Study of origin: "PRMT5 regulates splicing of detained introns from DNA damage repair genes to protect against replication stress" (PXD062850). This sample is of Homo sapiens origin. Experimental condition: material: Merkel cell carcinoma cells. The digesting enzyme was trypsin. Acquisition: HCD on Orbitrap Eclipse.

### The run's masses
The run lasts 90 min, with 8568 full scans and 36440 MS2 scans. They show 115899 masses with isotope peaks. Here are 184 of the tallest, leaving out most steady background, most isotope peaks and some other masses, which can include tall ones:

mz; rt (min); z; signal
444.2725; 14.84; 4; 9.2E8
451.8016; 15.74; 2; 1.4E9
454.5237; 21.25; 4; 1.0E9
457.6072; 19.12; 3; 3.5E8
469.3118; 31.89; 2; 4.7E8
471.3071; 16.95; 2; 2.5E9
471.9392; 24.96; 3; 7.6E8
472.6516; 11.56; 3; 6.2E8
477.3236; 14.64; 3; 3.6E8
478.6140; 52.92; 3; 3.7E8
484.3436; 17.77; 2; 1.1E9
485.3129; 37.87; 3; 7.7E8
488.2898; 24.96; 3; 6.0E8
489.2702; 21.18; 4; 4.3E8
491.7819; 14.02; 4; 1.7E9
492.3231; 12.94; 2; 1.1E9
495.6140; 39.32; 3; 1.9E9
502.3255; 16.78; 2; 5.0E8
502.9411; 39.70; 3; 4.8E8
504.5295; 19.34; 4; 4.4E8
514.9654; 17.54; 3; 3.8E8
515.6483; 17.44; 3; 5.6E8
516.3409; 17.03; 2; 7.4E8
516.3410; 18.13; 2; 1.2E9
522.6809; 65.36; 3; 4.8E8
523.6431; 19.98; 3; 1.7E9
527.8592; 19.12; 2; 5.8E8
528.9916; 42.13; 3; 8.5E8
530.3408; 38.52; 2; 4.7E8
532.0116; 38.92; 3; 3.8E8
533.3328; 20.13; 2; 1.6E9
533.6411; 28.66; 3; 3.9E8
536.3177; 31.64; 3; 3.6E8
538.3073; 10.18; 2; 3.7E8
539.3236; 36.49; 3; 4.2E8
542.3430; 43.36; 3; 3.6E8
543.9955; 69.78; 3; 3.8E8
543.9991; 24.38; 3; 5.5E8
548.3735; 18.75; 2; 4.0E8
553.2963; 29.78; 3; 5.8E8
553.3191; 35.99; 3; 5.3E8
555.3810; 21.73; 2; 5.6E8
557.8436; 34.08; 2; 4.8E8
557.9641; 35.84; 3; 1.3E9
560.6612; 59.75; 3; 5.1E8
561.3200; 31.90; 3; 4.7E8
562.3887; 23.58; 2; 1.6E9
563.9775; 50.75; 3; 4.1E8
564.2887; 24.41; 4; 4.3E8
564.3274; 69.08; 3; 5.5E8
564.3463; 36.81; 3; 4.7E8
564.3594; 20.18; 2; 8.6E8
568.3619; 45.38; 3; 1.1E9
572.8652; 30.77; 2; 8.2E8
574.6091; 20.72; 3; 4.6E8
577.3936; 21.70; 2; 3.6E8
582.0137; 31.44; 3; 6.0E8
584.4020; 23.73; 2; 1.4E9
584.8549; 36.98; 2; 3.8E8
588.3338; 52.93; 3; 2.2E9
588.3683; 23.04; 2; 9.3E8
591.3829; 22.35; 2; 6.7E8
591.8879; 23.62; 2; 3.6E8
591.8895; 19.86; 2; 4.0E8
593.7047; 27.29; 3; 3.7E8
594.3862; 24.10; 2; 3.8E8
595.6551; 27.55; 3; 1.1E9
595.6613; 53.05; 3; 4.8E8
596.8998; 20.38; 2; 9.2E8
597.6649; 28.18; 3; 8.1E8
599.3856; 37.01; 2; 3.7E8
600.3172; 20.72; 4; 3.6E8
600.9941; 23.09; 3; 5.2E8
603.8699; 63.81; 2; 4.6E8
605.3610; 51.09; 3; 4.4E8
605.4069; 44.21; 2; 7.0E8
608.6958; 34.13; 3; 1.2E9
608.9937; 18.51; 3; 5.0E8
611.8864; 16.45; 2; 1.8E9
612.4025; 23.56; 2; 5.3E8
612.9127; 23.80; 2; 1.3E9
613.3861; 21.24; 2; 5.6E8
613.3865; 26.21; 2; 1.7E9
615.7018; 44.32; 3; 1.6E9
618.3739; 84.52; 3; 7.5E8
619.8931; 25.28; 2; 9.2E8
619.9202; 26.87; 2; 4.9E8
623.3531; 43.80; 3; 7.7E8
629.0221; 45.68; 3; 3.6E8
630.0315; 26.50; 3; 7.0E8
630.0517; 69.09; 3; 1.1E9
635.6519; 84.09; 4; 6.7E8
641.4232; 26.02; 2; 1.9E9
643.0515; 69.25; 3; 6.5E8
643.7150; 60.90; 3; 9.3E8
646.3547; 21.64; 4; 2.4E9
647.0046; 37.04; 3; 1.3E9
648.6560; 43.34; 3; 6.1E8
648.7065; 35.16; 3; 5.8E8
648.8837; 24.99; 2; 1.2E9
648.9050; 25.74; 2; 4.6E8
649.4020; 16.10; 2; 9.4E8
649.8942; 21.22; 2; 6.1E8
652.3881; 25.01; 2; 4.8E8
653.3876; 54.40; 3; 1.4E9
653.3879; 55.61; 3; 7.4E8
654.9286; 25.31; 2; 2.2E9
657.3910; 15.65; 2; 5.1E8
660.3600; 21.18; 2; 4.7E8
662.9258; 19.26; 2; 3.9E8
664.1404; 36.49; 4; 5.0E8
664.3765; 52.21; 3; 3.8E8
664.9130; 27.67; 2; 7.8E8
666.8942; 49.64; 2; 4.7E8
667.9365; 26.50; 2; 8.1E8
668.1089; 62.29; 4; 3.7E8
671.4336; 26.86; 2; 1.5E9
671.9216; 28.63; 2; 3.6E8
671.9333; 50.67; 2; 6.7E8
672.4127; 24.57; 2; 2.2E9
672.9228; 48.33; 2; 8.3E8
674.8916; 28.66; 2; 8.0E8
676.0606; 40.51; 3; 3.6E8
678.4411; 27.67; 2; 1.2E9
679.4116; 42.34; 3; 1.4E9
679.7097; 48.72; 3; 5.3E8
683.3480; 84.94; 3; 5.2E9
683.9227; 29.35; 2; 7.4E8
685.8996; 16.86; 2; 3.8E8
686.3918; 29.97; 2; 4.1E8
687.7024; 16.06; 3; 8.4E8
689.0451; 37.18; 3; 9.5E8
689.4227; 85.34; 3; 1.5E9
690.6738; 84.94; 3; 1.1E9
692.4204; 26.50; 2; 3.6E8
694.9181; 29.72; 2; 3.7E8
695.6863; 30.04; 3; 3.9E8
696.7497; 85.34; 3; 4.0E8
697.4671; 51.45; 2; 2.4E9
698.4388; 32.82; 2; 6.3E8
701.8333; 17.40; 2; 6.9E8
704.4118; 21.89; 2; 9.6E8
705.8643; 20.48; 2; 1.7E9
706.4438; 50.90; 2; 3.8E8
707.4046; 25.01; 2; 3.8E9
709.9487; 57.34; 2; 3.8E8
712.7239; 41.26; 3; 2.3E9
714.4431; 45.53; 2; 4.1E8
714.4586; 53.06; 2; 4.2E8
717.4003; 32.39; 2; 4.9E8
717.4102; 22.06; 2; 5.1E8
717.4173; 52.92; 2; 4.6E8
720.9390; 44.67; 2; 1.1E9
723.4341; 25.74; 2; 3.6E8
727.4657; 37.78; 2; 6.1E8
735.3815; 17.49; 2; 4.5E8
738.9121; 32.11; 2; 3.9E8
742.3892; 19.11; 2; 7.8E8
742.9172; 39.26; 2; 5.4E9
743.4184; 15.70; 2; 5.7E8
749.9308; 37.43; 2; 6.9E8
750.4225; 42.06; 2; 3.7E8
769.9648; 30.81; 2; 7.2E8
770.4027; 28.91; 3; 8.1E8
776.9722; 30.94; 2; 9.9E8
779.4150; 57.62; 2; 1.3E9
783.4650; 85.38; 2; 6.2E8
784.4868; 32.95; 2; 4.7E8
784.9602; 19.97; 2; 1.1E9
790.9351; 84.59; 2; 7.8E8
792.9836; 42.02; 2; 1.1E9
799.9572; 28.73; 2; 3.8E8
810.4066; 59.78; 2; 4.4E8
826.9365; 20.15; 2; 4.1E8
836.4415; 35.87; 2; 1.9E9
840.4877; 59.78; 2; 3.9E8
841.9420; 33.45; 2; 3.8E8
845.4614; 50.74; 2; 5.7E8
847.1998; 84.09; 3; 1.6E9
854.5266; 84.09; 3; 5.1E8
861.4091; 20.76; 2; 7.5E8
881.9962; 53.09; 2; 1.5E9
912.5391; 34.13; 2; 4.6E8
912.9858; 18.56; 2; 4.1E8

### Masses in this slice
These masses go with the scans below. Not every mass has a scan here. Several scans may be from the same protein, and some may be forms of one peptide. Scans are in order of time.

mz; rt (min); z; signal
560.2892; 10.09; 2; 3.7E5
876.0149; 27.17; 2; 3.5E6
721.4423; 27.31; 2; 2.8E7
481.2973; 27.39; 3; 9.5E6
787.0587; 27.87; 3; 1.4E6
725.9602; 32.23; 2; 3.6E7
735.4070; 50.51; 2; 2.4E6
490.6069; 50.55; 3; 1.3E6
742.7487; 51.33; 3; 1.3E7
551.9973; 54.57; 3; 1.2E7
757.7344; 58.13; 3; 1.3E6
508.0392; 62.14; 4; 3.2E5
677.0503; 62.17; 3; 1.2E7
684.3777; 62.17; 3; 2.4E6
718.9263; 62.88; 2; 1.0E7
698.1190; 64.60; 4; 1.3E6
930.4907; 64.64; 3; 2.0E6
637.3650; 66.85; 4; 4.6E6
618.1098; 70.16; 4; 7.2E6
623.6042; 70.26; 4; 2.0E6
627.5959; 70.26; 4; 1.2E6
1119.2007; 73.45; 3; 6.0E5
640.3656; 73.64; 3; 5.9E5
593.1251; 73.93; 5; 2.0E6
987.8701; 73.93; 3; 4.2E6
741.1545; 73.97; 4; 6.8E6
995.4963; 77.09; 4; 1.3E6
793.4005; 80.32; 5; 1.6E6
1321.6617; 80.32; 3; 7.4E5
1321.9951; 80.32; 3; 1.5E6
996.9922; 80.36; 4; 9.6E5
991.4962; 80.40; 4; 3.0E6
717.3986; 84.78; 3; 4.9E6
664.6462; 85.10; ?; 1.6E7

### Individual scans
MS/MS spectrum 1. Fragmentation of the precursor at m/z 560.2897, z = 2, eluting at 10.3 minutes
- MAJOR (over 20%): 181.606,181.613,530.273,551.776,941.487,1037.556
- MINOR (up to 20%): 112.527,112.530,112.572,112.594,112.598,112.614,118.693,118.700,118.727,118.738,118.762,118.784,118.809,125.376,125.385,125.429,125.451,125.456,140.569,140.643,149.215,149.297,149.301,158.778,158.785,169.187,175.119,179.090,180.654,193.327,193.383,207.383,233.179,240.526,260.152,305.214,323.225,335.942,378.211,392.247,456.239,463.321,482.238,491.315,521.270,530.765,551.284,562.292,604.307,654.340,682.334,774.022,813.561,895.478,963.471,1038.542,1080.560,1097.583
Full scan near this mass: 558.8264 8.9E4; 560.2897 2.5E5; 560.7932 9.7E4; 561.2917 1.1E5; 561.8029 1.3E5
Fragment ions: nothing assigned
Ranked matches: none found

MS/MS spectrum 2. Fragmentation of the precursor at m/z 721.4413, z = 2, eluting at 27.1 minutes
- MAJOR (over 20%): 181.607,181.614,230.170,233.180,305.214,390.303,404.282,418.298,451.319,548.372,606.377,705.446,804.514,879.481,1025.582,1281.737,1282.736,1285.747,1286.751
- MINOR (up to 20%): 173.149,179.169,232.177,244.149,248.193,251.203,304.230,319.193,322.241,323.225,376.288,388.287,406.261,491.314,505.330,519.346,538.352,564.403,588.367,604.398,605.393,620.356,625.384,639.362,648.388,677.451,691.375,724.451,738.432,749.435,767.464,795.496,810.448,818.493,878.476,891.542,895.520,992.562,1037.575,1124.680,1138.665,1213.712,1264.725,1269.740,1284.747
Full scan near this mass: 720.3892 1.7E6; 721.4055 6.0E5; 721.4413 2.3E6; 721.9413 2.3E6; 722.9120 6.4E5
Fragment ions:
- tag ion, 305.214
- a(1), 390.303
- b(1), 418.298
- y(1), 451.319
- b(2), 519.346
- y(2), 564.403
- b(3), 648.388
- b(4), 749.435
- b(5), 878.476
Ranked matches:
#1 [TMTpro]-LTETELK[TMTpro] 0.98

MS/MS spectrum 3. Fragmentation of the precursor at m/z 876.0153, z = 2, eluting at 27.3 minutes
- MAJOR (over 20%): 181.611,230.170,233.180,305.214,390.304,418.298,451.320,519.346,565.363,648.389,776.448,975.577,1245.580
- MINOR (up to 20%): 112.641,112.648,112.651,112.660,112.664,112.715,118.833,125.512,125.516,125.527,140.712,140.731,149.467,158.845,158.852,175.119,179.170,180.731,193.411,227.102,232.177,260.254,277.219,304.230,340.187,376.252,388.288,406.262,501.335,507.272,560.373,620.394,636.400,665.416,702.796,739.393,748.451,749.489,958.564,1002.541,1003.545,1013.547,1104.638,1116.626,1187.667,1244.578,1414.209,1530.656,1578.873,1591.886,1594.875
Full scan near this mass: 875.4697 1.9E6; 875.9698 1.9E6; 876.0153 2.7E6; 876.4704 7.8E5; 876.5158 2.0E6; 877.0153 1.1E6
Fragment ions:
- tag ion, 305.214
- int. PEL, 340.187
- a(1), 390.304
- b(1), 418.298
- y(1), 451.320
- b(2)-H2O, 501.335
- b(2), 519.346
- y(2), 565.363
- a(3), 620.394
- y(3), 636.400
- b(3), 648.389
- a(4), 748.451
- y(4), 749.489
- b(4), 776.448
- y(6), 975.577
- b(6), 1002.541
- b(6) isotope, 1003.545
Ranked matches:
#1 [TMTpro]-LTEQPELANK[TMTpro] 0.99

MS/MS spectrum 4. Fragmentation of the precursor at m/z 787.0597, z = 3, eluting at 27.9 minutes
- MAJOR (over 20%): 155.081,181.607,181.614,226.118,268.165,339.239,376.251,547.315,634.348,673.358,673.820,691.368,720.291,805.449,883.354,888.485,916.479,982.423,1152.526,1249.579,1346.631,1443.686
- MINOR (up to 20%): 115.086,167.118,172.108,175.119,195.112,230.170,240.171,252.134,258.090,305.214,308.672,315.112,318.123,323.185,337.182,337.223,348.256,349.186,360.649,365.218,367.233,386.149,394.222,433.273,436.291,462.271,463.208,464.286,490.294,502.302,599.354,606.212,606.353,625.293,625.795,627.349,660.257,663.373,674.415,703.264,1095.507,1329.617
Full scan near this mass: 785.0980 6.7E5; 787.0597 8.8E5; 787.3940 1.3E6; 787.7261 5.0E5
Fragment ions:
- int. GP, 155.081
- int. PP-CO, 167.118
- y(1), 175.119
- int. PP, 195.112
- int. PQ, 226.118
- int. PPG, 252.134
- int. PC[Carbamidomethyl], 258.090
- int. PGL, 268.165
- tag ion, 305.214
- int. PC[Carbamidomethyl]G, 315.112
- y(2)-NH3, 318.123
- a(1), 348.256
- int. PPPG, 349.186
- y(6) 2+, 360.649
- int. PPGL, 365.218
- int. PGLV, 367.233
- b(1), 376.251
- int. PC[Carbamidomethyl]GA, 386.149
- b(2), 433.273
- int. PPPGL, 462.271
- y(4), 463.208
- int. PPGLV, 464.286
- b(3), 490.294
- b(4), 547.315
- y(5)-NH3, 606.212
- a(5), 606.353
- y(11) 2+, 625.293
- int. PPGLVY, 627.349
- b(5), 634.348
- a(6), 663.373
- b(6)-H2O, 673.358
- y(12) 2+, 673.820
- b(6), 691.368
- y(6)-NH3, 703.264
- y(6), 720.291
- y(7), 883.354
- a(8), 888.485
- b(8), 916.479
- y(8), 982.423
- y(9), 1095.507
- y(10), 1152.526
- y(11), 1249.579
- y(12)-NH3, 1329.617
- y(12), 1346.631
- y(13), 1443.686
Ranked matches:
#1 [TMTpro]-AGGGSGPQPPPGLVYPC[Carbamidomethyl]GAC[Carbamidomethyl]R 0.99

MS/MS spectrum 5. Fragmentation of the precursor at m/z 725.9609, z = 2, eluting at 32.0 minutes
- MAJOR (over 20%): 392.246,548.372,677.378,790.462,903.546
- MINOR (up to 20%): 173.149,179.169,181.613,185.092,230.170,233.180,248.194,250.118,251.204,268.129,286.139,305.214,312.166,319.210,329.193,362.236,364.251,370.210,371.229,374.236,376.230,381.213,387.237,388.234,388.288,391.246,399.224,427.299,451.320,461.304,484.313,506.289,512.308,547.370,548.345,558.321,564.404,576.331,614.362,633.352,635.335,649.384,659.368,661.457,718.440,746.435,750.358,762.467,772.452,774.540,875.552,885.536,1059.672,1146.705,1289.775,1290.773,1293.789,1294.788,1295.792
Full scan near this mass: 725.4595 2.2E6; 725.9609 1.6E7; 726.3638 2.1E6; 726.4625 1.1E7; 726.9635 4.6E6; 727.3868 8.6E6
Fragment ions:
- int. PS, 185.092
- int. PST-H2O, 268.129
- int. PST, 286.139
- tag ion, 305.214
- a(1), 364.251
- b(1), 392.246
- int. PSTL, 399.224
- y(1), 451.320
- a(2), 461.304
- int. PSTLL, 512.308
- y(2), 548.372
- b(3)-H2O, 558.321
- b(3), 576.331
- a(4), 649.384
- b(4)-H2O, 659.368
- y(3), 661.457
- b(4), 677.378
- a(5), 762.467
- b(5)-H2O, 772.452
- y(4), 774.540
- b(5), 790.462
- a(6), 875.552
- b(6)-H2O, 885.536
- b(6), 903.546
- y(7), 1059.672
Ranked matches:
#1 [TMTpro]-SPSTLLPK[TMTpro] 0.99

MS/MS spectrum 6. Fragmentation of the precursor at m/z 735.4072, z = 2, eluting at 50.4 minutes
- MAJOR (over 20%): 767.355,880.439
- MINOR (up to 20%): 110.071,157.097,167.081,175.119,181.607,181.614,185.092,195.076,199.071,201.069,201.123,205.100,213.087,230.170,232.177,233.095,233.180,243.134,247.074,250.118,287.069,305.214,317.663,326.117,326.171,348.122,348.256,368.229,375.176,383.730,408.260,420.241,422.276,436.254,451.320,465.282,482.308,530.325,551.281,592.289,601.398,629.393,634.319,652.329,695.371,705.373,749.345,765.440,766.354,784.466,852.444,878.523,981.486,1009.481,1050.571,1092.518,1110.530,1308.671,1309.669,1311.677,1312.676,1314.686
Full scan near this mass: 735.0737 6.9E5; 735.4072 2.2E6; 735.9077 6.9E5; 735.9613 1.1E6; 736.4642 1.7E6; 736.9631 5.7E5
Fragment ions:
- y(1), 175.119
- tag ion, 305.214
- y(3)-NH3, 368.229
- b(1), 420.241
- y(4)-NH3, 465.282
- y(4), 482.308
- b(3), 592.289
- b(4), 705.373
- y(6), 765.440
- y(7), 878.523
- y(9), 1050.571
Ranked matches:
#1 [TMTpro]-N[Deamidated]GDLPWPPLR 0.99

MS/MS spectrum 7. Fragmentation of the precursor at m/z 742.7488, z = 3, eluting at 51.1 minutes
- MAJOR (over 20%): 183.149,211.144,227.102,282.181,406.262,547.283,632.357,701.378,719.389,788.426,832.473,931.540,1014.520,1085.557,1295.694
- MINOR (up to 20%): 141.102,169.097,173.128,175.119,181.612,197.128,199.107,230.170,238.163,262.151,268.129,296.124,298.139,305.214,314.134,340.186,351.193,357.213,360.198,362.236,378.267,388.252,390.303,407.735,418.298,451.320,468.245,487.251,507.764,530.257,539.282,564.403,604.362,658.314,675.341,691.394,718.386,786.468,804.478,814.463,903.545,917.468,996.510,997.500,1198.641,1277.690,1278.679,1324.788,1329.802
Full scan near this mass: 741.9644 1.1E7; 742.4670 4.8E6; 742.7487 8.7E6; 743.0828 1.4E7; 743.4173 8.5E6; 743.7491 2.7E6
Fragment ions:
- int. AP-CO, 141.102
- int. AP, 169.097
- y(1), 175.119
- int. PI-CO, 183.149
- int. VP, 197.128
- int. PE-CO, 199.107
- int. PI, 211.144
- int. PE, 227.102
- y(2), 262.151
- int. PIA, 282.181
- int. PES-H2O, 296.124
- int. APE, 298.139
- tag ion, 305.214
- int. PES, 314.134
- int. PEL, 340.186
- a(1), 378.267
- b(1), 406.262
- int. PELQ, 468.245
- y(9) 2+, 507.764
- y(5)-NH3, 530.257
- y(5), 547.283
- a(3), 604.362
- b(3), 632.357
- y(6)-NH3, 658.314
- y(6), 675.341
- a(4), 691.394
- b(4)-H2O, 701.378
- b(4), 719.389
- y(7), 788.426
- a(5), 804.478
- b(5)-H2O, 814.463
- b(5), 832.473
- a(6), 903.545
- y(8), 917.468
- b(6), 931.540
- y(9)-H2O, 996.510
- y(9)-NH3, 997.500
- y(9), 1014.520
- y(10), 1085.557
- y(11), 1198.641
- y(12)-H2O, 1277.690
- y(12)-NH3, 1278.679
- y(12), 1295.694
Ranked matches:
#1 [TMTpro]-TPESIVPIAPELQPSTSR 0.99

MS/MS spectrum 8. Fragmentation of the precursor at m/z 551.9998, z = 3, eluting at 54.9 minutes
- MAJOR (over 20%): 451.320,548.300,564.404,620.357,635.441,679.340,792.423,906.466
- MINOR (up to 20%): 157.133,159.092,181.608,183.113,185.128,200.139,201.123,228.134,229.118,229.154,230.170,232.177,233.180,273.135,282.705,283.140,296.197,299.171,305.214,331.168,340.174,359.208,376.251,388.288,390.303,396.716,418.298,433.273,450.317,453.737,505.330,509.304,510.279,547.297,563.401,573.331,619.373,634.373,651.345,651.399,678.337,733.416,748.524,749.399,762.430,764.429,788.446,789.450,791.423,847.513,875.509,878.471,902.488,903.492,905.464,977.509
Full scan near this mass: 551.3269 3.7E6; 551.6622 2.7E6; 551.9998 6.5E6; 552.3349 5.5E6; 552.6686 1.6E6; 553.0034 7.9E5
Fragment ions:
- int. LA-CO, 157.133
- int. LA, 185.128
- int. LN-CO, 200.139
- int. LN, 228.134
- y(2) 2+, 282.705
- int. NLA, 299.171
- tag ion, 305.214
- b(1), 376.251
- b(2), 433.273
- y(1), 451.320
- b(3), 548.300
- y(2), 564.404
- y(3), 635.441
- a(4), 651.345
- b(4), 679.340
- y(4), 748.524
- a(5), 764.429
- b(5), 792.423
- a(6), 878.471
- b(6), 906.466
Ranked matches:
#1 [TMTpro]-AGDMLNLALK[TMTpro] 0.99

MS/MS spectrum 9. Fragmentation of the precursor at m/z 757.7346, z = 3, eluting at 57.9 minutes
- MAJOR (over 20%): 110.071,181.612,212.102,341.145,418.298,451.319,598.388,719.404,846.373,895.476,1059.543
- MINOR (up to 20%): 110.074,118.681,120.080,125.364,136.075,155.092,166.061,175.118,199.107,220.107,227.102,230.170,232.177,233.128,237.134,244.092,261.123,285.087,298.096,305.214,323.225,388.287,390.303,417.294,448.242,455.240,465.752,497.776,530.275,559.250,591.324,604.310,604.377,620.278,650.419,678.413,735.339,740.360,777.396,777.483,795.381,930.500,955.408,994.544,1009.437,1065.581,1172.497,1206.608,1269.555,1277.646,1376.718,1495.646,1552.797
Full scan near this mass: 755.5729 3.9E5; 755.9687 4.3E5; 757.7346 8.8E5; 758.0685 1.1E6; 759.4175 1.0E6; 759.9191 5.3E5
Fragment ions:
- H immonium, 110.071
- F immonium, 120.080
- int. PN, 212.102
- int. VH, 237.134
- int. NE, 244.092
- int. HC[Carbamidomethyl], 298.096
- tag ion, 305.214
- int. PNE, 341.145
- a(1), 390.303
- b(1), 418.298
- y(4) 2+, 448.242
- y(1), 451.319
- int. FAVH, 455.240
- y(5) 2+, 497.776
- int. PNEFA, 559.250
- y(2), 598.388
- b(2), 604.377
- b(3), 719.404
- y(4), 895.476
- b(5), 930.500
- y(5), 994.544
- b(6), 1059.543
- y(6), 1065.581
- b(7), 1206.608
- b(8), 1277.646
- b(9), 1376.718
- y(10), 1552.797
Ranked matches:
#1 [TMTpro]-LWDPNEFAVHC[Carbamidomethyl]FK[TMTpro] 0.99

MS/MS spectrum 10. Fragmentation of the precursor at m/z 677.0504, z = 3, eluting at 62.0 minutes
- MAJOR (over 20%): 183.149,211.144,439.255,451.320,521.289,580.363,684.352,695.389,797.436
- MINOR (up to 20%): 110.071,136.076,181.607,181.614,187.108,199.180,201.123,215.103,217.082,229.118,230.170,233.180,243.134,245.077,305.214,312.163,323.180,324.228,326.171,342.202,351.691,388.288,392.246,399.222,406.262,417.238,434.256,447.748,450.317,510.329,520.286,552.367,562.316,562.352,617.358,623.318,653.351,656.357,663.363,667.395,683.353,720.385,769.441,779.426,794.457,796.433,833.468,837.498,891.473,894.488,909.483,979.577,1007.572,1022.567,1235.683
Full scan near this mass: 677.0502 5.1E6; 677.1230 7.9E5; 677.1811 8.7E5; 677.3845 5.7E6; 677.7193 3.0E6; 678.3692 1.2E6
Fragment ions:
- Y immonium, 136.076
- int. IP-CO, 183.149
- int. DV-CO, 187.108
- int. LD-CO, 201.123
- int. IP, 211.144
- int. DV, 215.103
- int. DE-CO, 217.082
- int. LD, 229.118
- int. DE, 245.077
- tag ion, 305.214
- int. IPL, 324.228
- int. LLD, 342.202
- b(1), 406.262
- int. PLLD, 439.255
- y(1), 451.320
- b(2), 521.289
- y(2)-H2O, 562.352
- y(2), 580.363
- int. PLLDVD, 653.351
- a(3), 656.357
- b(3), 684.352
- y(3), 695.389
- a(4), 769.441
- b(4)-H2O, 779.426
- y(4), 794.457
- b(4), 797.436
- y(5)-H2O, 891.473
- b(5), 894.488
- y(5), 909.483
- a(6), 979.577
- b(6), 1007.572
- y(6), 1022.567
- b(8), 1235.683
Ranked matches:
#1 [TMTpro]-TDYIPLLDVDEK[TMTpro] 0.99

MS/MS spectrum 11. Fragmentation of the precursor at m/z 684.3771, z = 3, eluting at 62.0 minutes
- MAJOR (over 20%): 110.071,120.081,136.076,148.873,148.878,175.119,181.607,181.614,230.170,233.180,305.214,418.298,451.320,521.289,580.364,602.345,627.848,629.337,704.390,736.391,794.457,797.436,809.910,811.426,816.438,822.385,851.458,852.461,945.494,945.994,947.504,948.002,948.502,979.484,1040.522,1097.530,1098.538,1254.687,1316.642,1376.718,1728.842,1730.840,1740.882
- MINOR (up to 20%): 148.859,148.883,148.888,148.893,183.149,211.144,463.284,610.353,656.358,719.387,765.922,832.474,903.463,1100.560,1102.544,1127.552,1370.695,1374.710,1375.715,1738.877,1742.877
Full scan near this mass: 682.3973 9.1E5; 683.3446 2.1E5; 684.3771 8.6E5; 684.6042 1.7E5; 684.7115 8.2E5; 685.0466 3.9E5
Fragment ions:
- Y immonium, 136.076
- tag ion, 305.214
- y(1), 451.320
- b(2), 521.289
- y(2), 580.364
- y(8) 2+, 627.848
- a(3), 656.358
- y(10) 2+, 765.922
- b(4), 797.436
- y(4), 816.438
- y(8), 1254.687
Ranked matches:
#1 [TMTpro]-TDYIPLLDVDEK[TMTpro], carrying a sodium ion in place of a proton (+21.982 Da) at an undetermined site 0.40
#2 other 0.60

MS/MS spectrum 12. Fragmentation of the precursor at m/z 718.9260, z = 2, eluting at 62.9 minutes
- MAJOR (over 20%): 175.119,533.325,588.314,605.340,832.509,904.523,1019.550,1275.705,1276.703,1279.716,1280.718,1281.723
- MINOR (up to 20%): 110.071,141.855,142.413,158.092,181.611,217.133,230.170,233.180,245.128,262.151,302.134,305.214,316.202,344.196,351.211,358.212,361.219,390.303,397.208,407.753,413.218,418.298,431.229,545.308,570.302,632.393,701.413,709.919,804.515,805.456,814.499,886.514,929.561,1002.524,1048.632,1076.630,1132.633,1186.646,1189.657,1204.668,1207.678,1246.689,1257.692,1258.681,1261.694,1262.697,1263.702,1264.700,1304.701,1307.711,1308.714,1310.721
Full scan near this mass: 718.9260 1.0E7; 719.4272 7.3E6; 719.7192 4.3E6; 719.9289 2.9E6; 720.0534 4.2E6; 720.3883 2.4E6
Fragment ions:
- y(1)-NH3, 158.092
- y(1), 175.119
- int. PF-CO, 217.133
- int. PF, 245.128
- y(2), 262.151
- int. DVS, 302.134
- tag ion, 305.214
- y(3)-NH3, 344.196
- int. LPF, 358.212
- y(3), 361.219
- a(1), 390.303
- b(1), 418.298
- int. PFVS, 431.229
- b(2), 533.325
- y(5)-NH3, 588.314
- y(5), 605.340
- b(3), 632.393
- b(4)-H2O, 701.413
- parent-H2O 2+, 709.919
- a(5), 804.515
- y(7), 805.456
- b(5)-H2O, 814.499
- b(5), 832.509
- y(8)-H2O, 886.514
- y(8), 904.523
- b(6), 929.561
- y(9)-NH3, 1002.524
- y(9), 1019.550
- a(7), 1048.632
- b(7), 1076.630
Ranked matches:
#1 [TMTpro]-LDVSLPFVSR 0.99

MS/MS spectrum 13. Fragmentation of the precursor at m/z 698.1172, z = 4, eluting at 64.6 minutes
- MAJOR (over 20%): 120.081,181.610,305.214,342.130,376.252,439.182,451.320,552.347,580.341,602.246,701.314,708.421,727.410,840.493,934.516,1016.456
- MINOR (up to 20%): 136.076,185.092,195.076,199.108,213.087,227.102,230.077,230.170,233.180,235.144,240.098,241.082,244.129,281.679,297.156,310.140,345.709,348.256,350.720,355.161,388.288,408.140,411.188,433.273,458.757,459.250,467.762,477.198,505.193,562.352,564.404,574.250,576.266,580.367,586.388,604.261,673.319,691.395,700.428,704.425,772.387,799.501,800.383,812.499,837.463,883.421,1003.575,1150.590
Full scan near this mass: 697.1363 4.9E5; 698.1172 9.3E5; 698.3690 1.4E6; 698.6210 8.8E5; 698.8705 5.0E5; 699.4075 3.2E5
Fragment ions:
- F immonium, 120.081
- Y immonium, 136.076
- int. PD-CO, 185.092
- int. PE-CO, 199.108
- int. PD, 213.087
- int. PE, 227.102
- y(2)-H2O 2+, 281.679
- tag ion, 305.214
- int. PPD, 310.140
- int. PDE, 342.130
- y(3)-H2O 2+, 345.709
- a(1), 348.256
- int. PEQ, 355.161
- b(1), 376.252
- int. DEY, 408.140
- b(2), 433.273
- int. PPDE, 439.182
- y(1), 451.320
- y(5)-H2O 2+, 458.757
- y(5)-NH3 2+, 459.250
- y(5) 2+, 467.762
- int. PDEY, 505.193
- a(3), 552.347
- y(2)-H2O, 562.352
- b(3), 580.341
- y(2), 580.367
- int. PPDEY, 602.246
- int. PDEYV, 604.261
- y(3)-NH3, 691.395
- int. PPDEYV, 701.314
- y(3), 708.421
- b(4), 727.410
- a(5), 812.499
- y(4), 837.463
- b(5), 840.493
- y(5), 934.516
- y(7), 1150.590
Ranked matches:
#1 [TMTpro]-AGFFLPPDEYVVTDPEQEK[TMTpro] 0.99

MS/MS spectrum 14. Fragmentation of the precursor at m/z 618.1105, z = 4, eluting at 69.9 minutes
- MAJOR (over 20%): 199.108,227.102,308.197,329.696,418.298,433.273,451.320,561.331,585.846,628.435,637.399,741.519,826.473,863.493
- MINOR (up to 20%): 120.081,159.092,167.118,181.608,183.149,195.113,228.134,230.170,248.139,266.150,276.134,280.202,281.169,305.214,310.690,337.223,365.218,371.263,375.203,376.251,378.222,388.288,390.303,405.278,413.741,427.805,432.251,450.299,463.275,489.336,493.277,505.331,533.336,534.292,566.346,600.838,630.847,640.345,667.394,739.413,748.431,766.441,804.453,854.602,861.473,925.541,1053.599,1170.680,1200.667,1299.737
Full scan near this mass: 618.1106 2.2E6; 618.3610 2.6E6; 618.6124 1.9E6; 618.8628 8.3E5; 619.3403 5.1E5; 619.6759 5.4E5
Fragment ions:
- F immonium, 120.081
- W immonium, 159.092
- int. PP-CO, 167.118
- int. PP, 195.113
- int. PE-CO, 199.108
- int. PE, 227.102
- int. VQ, 228.134
- int. QF-CO, 248.139
- int. PPA, 266.150
- int. QF, 276.134
- tag ion, 305.214
- int. PPL, 308.197
- y(2)-NH3 2+, 310.690
- int. PPAV, 365.218
- int. VQF, 375.203
- a(1), 405.278
- y(4) 2+, 432.251
- b(1), 433.273
- y(1), 451.320
- int. PPAVQ, 493.277
- a(2), 533.336
- int. PPLPE, 534.292
- b(2), 561.331
- y(7) 2+, 585.846
- y(2), 637.399
- int. PPAVQF, 640.345
- y(3)-H2O, 748.431
- y(3), 766.441
- b(5), 826.473
- y(4), 863.493
- b(6), 925.541
- b(7), 1053.599
- y(7), 1170.680
- b(8), 1200.667
- b(9), 1299.737
Ranked matches:
#1 [TMTpro]-QQPPAVQFVPPLPEWK[TMTpro] 0.99

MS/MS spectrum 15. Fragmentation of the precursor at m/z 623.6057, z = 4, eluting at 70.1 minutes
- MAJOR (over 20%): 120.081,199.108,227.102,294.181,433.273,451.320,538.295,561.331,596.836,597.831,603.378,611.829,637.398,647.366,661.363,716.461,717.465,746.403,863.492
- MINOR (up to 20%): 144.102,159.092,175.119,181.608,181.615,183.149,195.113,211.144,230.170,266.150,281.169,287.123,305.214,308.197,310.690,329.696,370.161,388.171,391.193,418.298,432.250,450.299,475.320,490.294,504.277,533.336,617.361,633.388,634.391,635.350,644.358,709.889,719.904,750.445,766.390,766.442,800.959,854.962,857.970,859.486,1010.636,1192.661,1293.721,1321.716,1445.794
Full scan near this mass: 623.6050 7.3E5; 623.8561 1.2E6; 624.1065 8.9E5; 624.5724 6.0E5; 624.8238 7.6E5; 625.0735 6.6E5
Fragment ions: nothing assigned
Ranked matches: no peptide assigned

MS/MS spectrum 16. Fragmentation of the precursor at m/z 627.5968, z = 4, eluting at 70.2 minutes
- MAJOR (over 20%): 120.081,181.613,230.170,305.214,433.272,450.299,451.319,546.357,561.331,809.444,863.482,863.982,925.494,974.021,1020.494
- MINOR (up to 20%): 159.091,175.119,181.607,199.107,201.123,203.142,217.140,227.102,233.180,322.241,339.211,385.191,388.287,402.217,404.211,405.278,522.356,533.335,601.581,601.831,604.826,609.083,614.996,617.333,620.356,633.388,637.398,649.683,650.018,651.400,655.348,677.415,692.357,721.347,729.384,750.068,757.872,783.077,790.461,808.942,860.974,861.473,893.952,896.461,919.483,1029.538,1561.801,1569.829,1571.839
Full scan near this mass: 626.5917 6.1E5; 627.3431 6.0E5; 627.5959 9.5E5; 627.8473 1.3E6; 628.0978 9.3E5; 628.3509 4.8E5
Fragment ions:
- F immonium, 120.081
- W immonium, 159.091
- tag ion, 305.214
- a(1), 405.278
- b(1), 433.272
- y(1), 451.319
- a(2), 533.335
- b(2), 561.331
- y(2), 637.398
- b(5)-NH3, 809.444
- y(13) 2+, 925.494
- y(14) 2+, 974.021
- y(15)-NH3 2+, 1029.538
Ranked matches:
#1 [TMTpro]-QQPPAVQFVPPLPEWK[TMTpro] + a calcium ion in place of two protons (+37.947 Da) (site open) 0.40
#2 other 0.60

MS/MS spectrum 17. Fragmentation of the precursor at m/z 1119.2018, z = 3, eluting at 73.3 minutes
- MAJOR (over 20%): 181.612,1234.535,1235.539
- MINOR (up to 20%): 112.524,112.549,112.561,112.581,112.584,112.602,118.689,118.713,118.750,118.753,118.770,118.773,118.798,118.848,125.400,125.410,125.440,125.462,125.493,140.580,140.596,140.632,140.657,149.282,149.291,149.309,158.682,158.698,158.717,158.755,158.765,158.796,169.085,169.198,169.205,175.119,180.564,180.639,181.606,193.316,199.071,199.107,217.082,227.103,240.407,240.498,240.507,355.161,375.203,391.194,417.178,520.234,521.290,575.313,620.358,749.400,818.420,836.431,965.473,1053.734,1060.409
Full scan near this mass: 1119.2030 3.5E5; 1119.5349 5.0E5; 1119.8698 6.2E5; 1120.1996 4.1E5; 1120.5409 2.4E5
Fragment ions:
- y(1), 175.119
- int. PEQ, 355.161
- y(3), 391.194
- int. PDGF, 417.178
- y(4), 520.234
- b(2), 521.290
- b(3), 620.358
- b(4), 749.400
- b(5)-H2O, 818.420
- b(5), 836.431
- b(6), 965.473
- y(10), 1234.535
- y(10) isotope, 1235.539
Ranked matches:
#1 [TMTpro]-SEVESELSAIPDGFENIPEQLSC[Carbamidomethyl]ESER 0.90

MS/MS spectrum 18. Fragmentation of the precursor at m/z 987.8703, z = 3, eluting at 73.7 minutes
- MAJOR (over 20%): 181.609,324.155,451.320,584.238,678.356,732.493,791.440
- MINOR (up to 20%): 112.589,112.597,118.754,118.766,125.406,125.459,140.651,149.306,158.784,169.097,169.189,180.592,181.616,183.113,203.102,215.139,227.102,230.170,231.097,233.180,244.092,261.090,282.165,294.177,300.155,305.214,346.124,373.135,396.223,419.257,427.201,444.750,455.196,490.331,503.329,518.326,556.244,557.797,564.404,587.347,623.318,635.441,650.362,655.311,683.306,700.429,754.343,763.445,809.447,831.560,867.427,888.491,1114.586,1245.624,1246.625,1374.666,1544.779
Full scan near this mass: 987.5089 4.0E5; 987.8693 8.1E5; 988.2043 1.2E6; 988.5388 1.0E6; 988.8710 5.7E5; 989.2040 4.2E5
Fragment ions:
- int. PA, 169.097
- int. TE-CO, 203.102
- int. LT, 215.139
- int. PE, 227.102
- int. TE, 231.097
- int. DQ, 244.092
- int. EM, 261.090
- int. EVA, 300.155
- tag ion, 305.214
- int. PPE, 324.155
- int. TED, 346.124
- int. EDQ, 373.135
- int. QVPA, 396.223
- b(1), 419.257
- y(1), 451.320
- int. PPEM, 455.196
- a(2), 490.331
- b(2), 518.326
- y(2), 564.404
- int. PPEME, 584.238
- y(3), 635.441
- a(3), 650.362
- b(3), 678.356
- int. PPEMEV, 683.306
- y(4), 732.493
- a(4), 763.445
- b(4), 791.440
- y(5), 831.560
- b(5), 888.491
- b(7), 1114.586
- b(8), 1245.624
- b(8) isotope, 1246.625
- b(9), 1374.666
- b(11), 1544.779
Ranked matches:
#1 [TMTpro]-NVC[Carbamidomethyl]LPPEMEVALTEDQVPALK[TMTpro] 0.99

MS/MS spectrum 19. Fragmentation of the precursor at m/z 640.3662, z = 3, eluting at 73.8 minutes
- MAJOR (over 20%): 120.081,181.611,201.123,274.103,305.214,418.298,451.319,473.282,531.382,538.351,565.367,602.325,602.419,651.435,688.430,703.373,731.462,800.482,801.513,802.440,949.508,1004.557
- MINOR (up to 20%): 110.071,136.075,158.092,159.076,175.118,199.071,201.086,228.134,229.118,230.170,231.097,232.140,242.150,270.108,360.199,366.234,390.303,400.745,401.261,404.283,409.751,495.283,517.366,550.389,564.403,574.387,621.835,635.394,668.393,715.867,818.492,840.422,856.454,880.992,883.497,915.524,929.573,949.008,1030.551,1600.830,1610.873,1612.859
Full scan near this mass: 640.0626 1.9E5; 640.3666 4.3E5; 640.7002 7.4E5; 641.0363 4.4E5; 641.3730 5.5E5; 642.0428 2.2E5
Fragment ions:
- y(1)-NH3, 158.092
- int. SA, 159.076
- y(1), 175.118
- int. AE, 201.086
- int. VT, 201.123
- int. DL, 229.118
- int. TE, 231.097
- y(2), 232.140
- int. LQ, 242.150
- int. SAD, 274.103
- tag ion, 305.214
- y(3), 360.199
- a(1), 390.303
- b(1), 418.298
- y(4), 473.282
- b(2), 531.382
- y(5), 602.325
- b(3), 602.419
- y(6), 703.373
- b(4), 731.462
- b(5)-H2O, 800.482
- y(7), 802.440
- b(5), 818.492
- y(8), 915.524
- b(7), 1004.557
- y(9), 1030.551
Ranked matches:
#1 [TMTpro]-LLAESADLVTELQGR 0.99
Probably mixed in: [TMTpro]-VLGNLQLNLLSK[TMTpro] (3+), giving y(1) 451.319, b(2) 517.366, y(2) 538.351, b(3) 574.387, y(3) 651.435, b(4) 688.430, b(5) 801.513, b(6) 929.573

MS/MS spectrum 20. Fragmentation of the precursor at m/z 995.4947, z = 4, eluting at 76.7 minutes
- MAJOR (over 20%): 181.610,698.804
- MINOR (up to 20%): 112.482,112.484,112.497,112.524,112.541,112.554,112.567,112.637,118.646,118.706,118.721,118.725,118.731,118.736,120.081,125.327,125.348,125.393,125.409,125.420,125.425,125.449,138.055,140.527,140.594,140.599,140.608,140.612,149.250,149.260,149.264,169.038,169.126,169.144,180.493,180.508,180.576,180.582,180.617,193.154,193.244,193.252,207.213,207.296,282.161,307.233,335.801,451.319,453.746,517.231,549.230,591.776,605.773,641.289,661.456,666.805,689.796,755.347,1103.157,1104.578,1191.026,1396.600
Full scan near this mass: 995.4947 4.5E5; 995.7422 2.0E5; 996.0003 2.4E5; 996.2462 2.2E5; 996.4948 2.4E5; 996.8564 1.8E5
Fragment ions:
- F immonium, 120.081
- y(1), 451.319
- b(6) 2+, 549.230
- b(7) 2+, 605.773
- b(8) 2+, 641.289
- y(3), 661.456
- b(9)-H2O 2+, 689.796
- b(9) 2+, 698.804
- b(10) 2+, 755.347
- b(9), 1396.600
Ranked matches:
#1 [TMTpro]-M[Oxidation]YHDDDLADLVFPSSATADTSIFAGQNDPLK[TMTpro] 0.60
#2 other 0.40

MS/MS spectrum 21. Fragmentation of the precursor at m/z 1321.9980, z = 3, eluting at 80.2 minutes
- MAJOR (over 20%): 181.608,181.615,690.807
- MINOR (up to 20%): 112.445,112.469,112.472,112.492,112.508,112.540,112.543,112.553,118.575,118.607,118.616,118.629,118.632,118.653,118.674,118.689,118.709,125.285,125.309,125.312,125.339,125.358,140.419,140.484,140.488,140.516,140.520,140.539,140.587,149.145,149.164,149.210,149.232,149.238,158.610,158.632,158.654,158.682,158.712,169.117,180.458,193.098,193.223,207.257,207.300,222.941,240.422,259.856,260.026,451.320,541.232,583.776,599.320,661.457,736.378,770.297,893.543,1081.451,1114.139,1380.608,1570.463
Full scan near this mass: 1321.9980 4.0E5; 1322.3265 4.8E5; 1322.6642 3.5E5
Fragment ions:
- y(1), 451.320
- b(6) 2+, 541.232
- b(2), 599.320
- y(3), 661.457
- b(9) 2+, 690.807
- b(3), 736.378
- b(6), 1081.451
- b(9), 1380.608
Ranked matches:
#1 [TMTpro]-MYHDDDLADLVFPSSATADTSIFAGQNDPLK[TMTpro] picked at isotope +1 0.60
#2 other 0.40

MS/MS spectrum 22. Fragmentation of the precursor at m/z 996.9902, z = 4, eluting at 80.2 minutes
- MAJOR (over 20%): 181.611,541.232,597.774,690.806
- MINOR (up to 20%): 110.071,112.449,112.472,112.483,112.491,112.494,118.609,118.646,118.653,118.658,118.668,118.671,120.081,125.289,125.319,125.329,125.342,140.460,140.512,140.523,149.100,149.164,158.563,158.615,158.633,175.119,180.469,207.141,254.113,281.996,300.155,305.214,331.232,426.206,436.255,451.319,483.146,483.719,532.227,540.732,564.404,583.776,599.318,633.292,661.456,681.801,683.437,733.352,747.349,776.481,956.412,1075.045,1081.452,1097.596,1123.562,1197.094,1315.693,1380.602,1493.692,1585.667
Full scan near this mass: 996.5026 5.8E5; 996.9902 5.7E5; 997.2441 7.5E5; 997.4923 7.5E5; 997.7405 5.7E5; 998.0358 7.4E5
Fragment ions:
- H immonium, 110.071
- F immonium, 120.081
- int. DLA, 300.155
- tag ion, 305.214
- y(3) 2+, 331.232
- b(4) 2+, 426.206
- b(1), 436.255
- y(1), 451.319
- int. HDDD, 483.146
- b(5) 2+, 483.719
- b(6)-H2O 2+, 532.227
- b(6) 2+, 541.232
- y(2), 564.404
- b(7) 2+, 597.774
- b(2), 599.318
- b(8) 2+, 633.292
- y(3), 661.456
- b(9)-H2O 2+, 681.801
- b(9) 2+, 690.806
- b(10) 2+, 747.349
- y(18) 2+, 1075.045
- b(6), 1081.452
- y(7), 1097.596
- y(19) 2+, 1123.562
- y(20) 2+, 1197.094
- y(9), 1315.693
- b(9), 1380.602
- b(10), 1493.692
Ranked matches:
#1 [TMTpro]-MYHDDDLADLVFPSSATADTSIFAGQNDPLK[TMTpro], carrying a sodium ion in place of a proton (+21.982 Da) at an undetermined site 0.90

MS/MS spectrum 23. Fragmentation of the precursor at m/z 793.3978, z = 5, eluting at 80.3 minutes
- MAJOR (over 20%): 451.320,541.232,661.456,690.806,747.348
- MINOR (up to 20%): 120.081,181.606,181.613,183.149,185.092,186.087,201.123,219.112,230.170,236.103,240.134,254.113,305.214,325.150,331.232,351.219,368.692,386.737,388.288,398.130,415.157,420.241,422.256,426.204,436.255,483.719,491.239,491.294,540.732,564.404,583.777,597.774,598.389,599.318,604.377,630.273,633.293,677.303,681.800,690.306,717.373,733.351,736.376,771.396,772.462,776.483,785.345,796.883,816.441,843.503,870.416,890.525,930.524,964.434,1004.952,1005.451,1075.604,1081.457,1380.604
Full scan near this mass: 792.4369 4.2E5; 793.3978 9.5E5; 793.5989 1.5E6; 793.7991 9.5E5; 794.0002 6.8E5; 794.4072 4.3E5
Compared with scan 22, the neutral mass is about 21.98 Da lighter. The peaks in common include that scan's b(8) 2+, b(9), b(9) 2+, b(10) 2+, y(1), y(2), y(3) and y(3) 2+. Moved by the same mass: that scan's y(7) to 1075.604.
Fragment ions:
- F immonium, 120.081
- int. PS, 185.092
- int. GQ, 186.087
- int. SI, 201.123
- int. FA, 219.112
- tag ion, 305.214
- y(3) 2+, 331.232
- b(3) 2+, 368.692
- int. GQND, 415.157
- b(4) 2+, 426.204
- b(1), 436.255
- y(1), 451.320
- b(5) 2+, 483.719
- b(6) 2+, 541.232
- y(2), 564.404
- b(7) 2+, 597.774
- b(2), 599.318
- b(8) 2+, 633.293
- y(3), 661.456
- b(9)-H2O 2+, 681.800
- b(9) 2+, 690.806
- b(3), 736.376
- b(10) 2+, 747.348
- y(4), 776.483
- b(11) 2+, 796.883
- b(12) 2+, 870.416
- y(5), 890.525
- y(7), 1075.604
- b(6), 1081.457
- b(9), 1380.604
Ranked matches:
#1 [TMTpro]-MYHDDDLADLVFPSSATADTSIFAGQNDPLK[TMTpro] 0.99

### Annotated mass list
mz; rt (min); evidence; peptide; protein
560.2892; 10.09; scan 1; unlabelled; -
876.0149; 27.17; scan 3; [TMTpro]-LTEQPELANK[TMTpro]; DHFR
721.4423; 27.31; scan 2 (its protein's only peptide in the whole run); [TMTpro]-LTETELK[TMTpro]; MIA2 (or a close relative) (rests on one peptide)
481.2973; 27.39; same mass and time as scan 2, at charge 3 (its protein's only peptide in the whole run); [TMTpro]-LTETELK[TMTpro]; MIA2 (or a close relative) (rests on one peptide)
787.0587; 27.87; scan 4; [TMTpro]-AGGGSGPQPPPGLVYPC[Carbamidomethyl]GAC[Carbamidomethyl]R; PYGO2
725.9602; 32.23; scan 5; [TMTpro]-SPSTLLPK[TMTpro]; MAP4
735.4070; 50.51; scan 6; [TMTpro]-N[Deamidated]GDLPWPPLR; DHFR
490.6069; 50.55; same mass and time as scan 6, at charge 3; [TMTpro]-N[Deamidated]GDLPWPPLR; DHFR
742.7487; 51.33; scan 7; [TMTpro]-TPESIVPIAPELQPSTSR; MDC1
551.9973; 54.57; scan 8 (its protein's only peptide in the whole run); [TMTpro]-AGDMLNLALK[TMTpro]; PEX13 (rests on one peptide)
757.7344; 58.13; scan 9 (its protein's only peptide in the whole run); [TMTpro]-LWDPNEFAVHC[Carbamidomethyl]FK[TMTpro]; EFR3A (rests on one peptide)
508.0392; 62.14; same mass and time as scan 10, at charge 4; [TMTpro]-TDYIPLLDVDEK[TMTpro]; MAP4
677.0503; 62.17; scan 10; [TMTpro]-TDYIPLLDVDEK[TMTpro]; MAP4
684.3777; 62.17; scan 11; [TMTpro]-TDYIPLLDVDEK[TMTpro] and a sodium ion in place of a proton (+21.982 Da), position not fixed by the fragments (only a guess); MAP4, if the peptide is right
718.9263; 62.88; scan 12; [TMTpro]-LDVSLPFVSR; MDC1
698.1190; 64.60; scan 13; [TMTpro]-AGFFLPPDEYVVTDPEQEK[TMTpro]; MDC1
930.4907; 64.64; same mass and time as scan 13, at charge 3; [TMTpro]-AGFFLPPDEYVVTDPEQEK[TMTpro]; MDC1
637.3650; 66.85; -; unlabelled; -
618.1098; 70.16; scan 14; [TMTpro]-QQPPAVQFVPPLPEWK[TMTpro]; KDM1A
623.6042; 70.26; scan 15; unlabelled; -
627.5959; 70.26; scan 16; [TMTpro]-QQPPAVQFVPPLPEWK[TMTpro] with a calcium ion in place of two protons (+37.947 Da) (unlocalised) (only a guess); KDM1A, if the peptide is right
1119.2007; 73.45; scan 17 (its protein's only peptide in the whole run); [TMTpro]-SEVESELSAIPDGFENIPEQLSC[Carbamidomethyl]ESER; GEN1 (rests on one peptide)
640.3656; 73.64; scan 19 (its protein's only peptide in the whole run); [TMTpro]-LLAESADLVTELQGR; SIRT7 (rests on one peptide)
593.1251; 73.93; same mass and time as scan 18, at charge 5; [TMTpro]-NVC[Carbamidomethyl]LPPEMEVALTEDQVPALK[TMTpro]; MAP4
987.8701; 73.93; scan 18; [TMTpro]-NVC[Carbamidomethyl]LPPEMEVALTEDQVPALK[TMTpro]; MAP4
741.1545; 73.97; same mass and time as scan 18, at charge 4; [TMTpro]-NVC[Carbamidomethyl]LPPEMEVALTEDQVPALK[TMTpro]; MAP4
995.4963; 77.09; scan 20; [TMTpro]-M[Oxidation]YHDDDLADLVFPSSATADTSIFAGQNDPLK[TMTpro] (uncertain); MAP4, if the peptide is right
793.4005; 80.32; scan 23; [TMTpro]-MYHDDDLADLVFPSSATADTSIFAGQNDPLK[TMTpro]; MAP4
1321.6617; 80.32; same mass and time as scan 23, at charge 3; [TMTpro]-MYHDDDLADLVFPSSATADTSIFAGQNDPLK[TMTpro]; MAP4
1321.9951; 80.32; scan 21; [TMTpro]-MYHDDDLADLVFPSSATADTSIFAGQNDPLK[TMTpro] picked at isotope +1 (uncertain); MAP4, if the peptide is right
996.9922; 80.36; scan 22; [TMTpro]-MYHDDDLADLVFPSSATADTSIFAGQNDPLK[TMTpro] with a sodium ion in place of a proton (+21.982 Da); the site is not settled; MAP4
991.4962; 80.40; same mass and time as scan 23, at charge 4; [TMTpro]-MYHDDDLADLVFPSSATADTSIFAGQNDPLK[TMTpro]; MAP4
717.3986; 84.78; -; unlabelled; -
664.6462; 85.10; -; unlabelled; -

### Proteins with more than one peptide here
- Scans 3 and 6: 2 peptides of Dihydrofolate reductase (DHFR, P00374). These scans cover residues 20-29 and 100-109 of its 187 residues.
- Scans 5, 10, 18, 22 and 23: 4 peptides of Microtubule-associated protein 4 (MAP4, P27816). These scans cover residues 45-56, 143-173, 533-553 and 825-832 of its 1152 residues. Scans 11, 20 and 21 may belong here too.
- Scans 7, 12 and 13: 3 peptides of Mediator of DNA damage checkpoint protein 1 (MDC1, Q14676). These scans cover residues 133-142, 1567-1584 and 1959-1977 of its 2089 residues.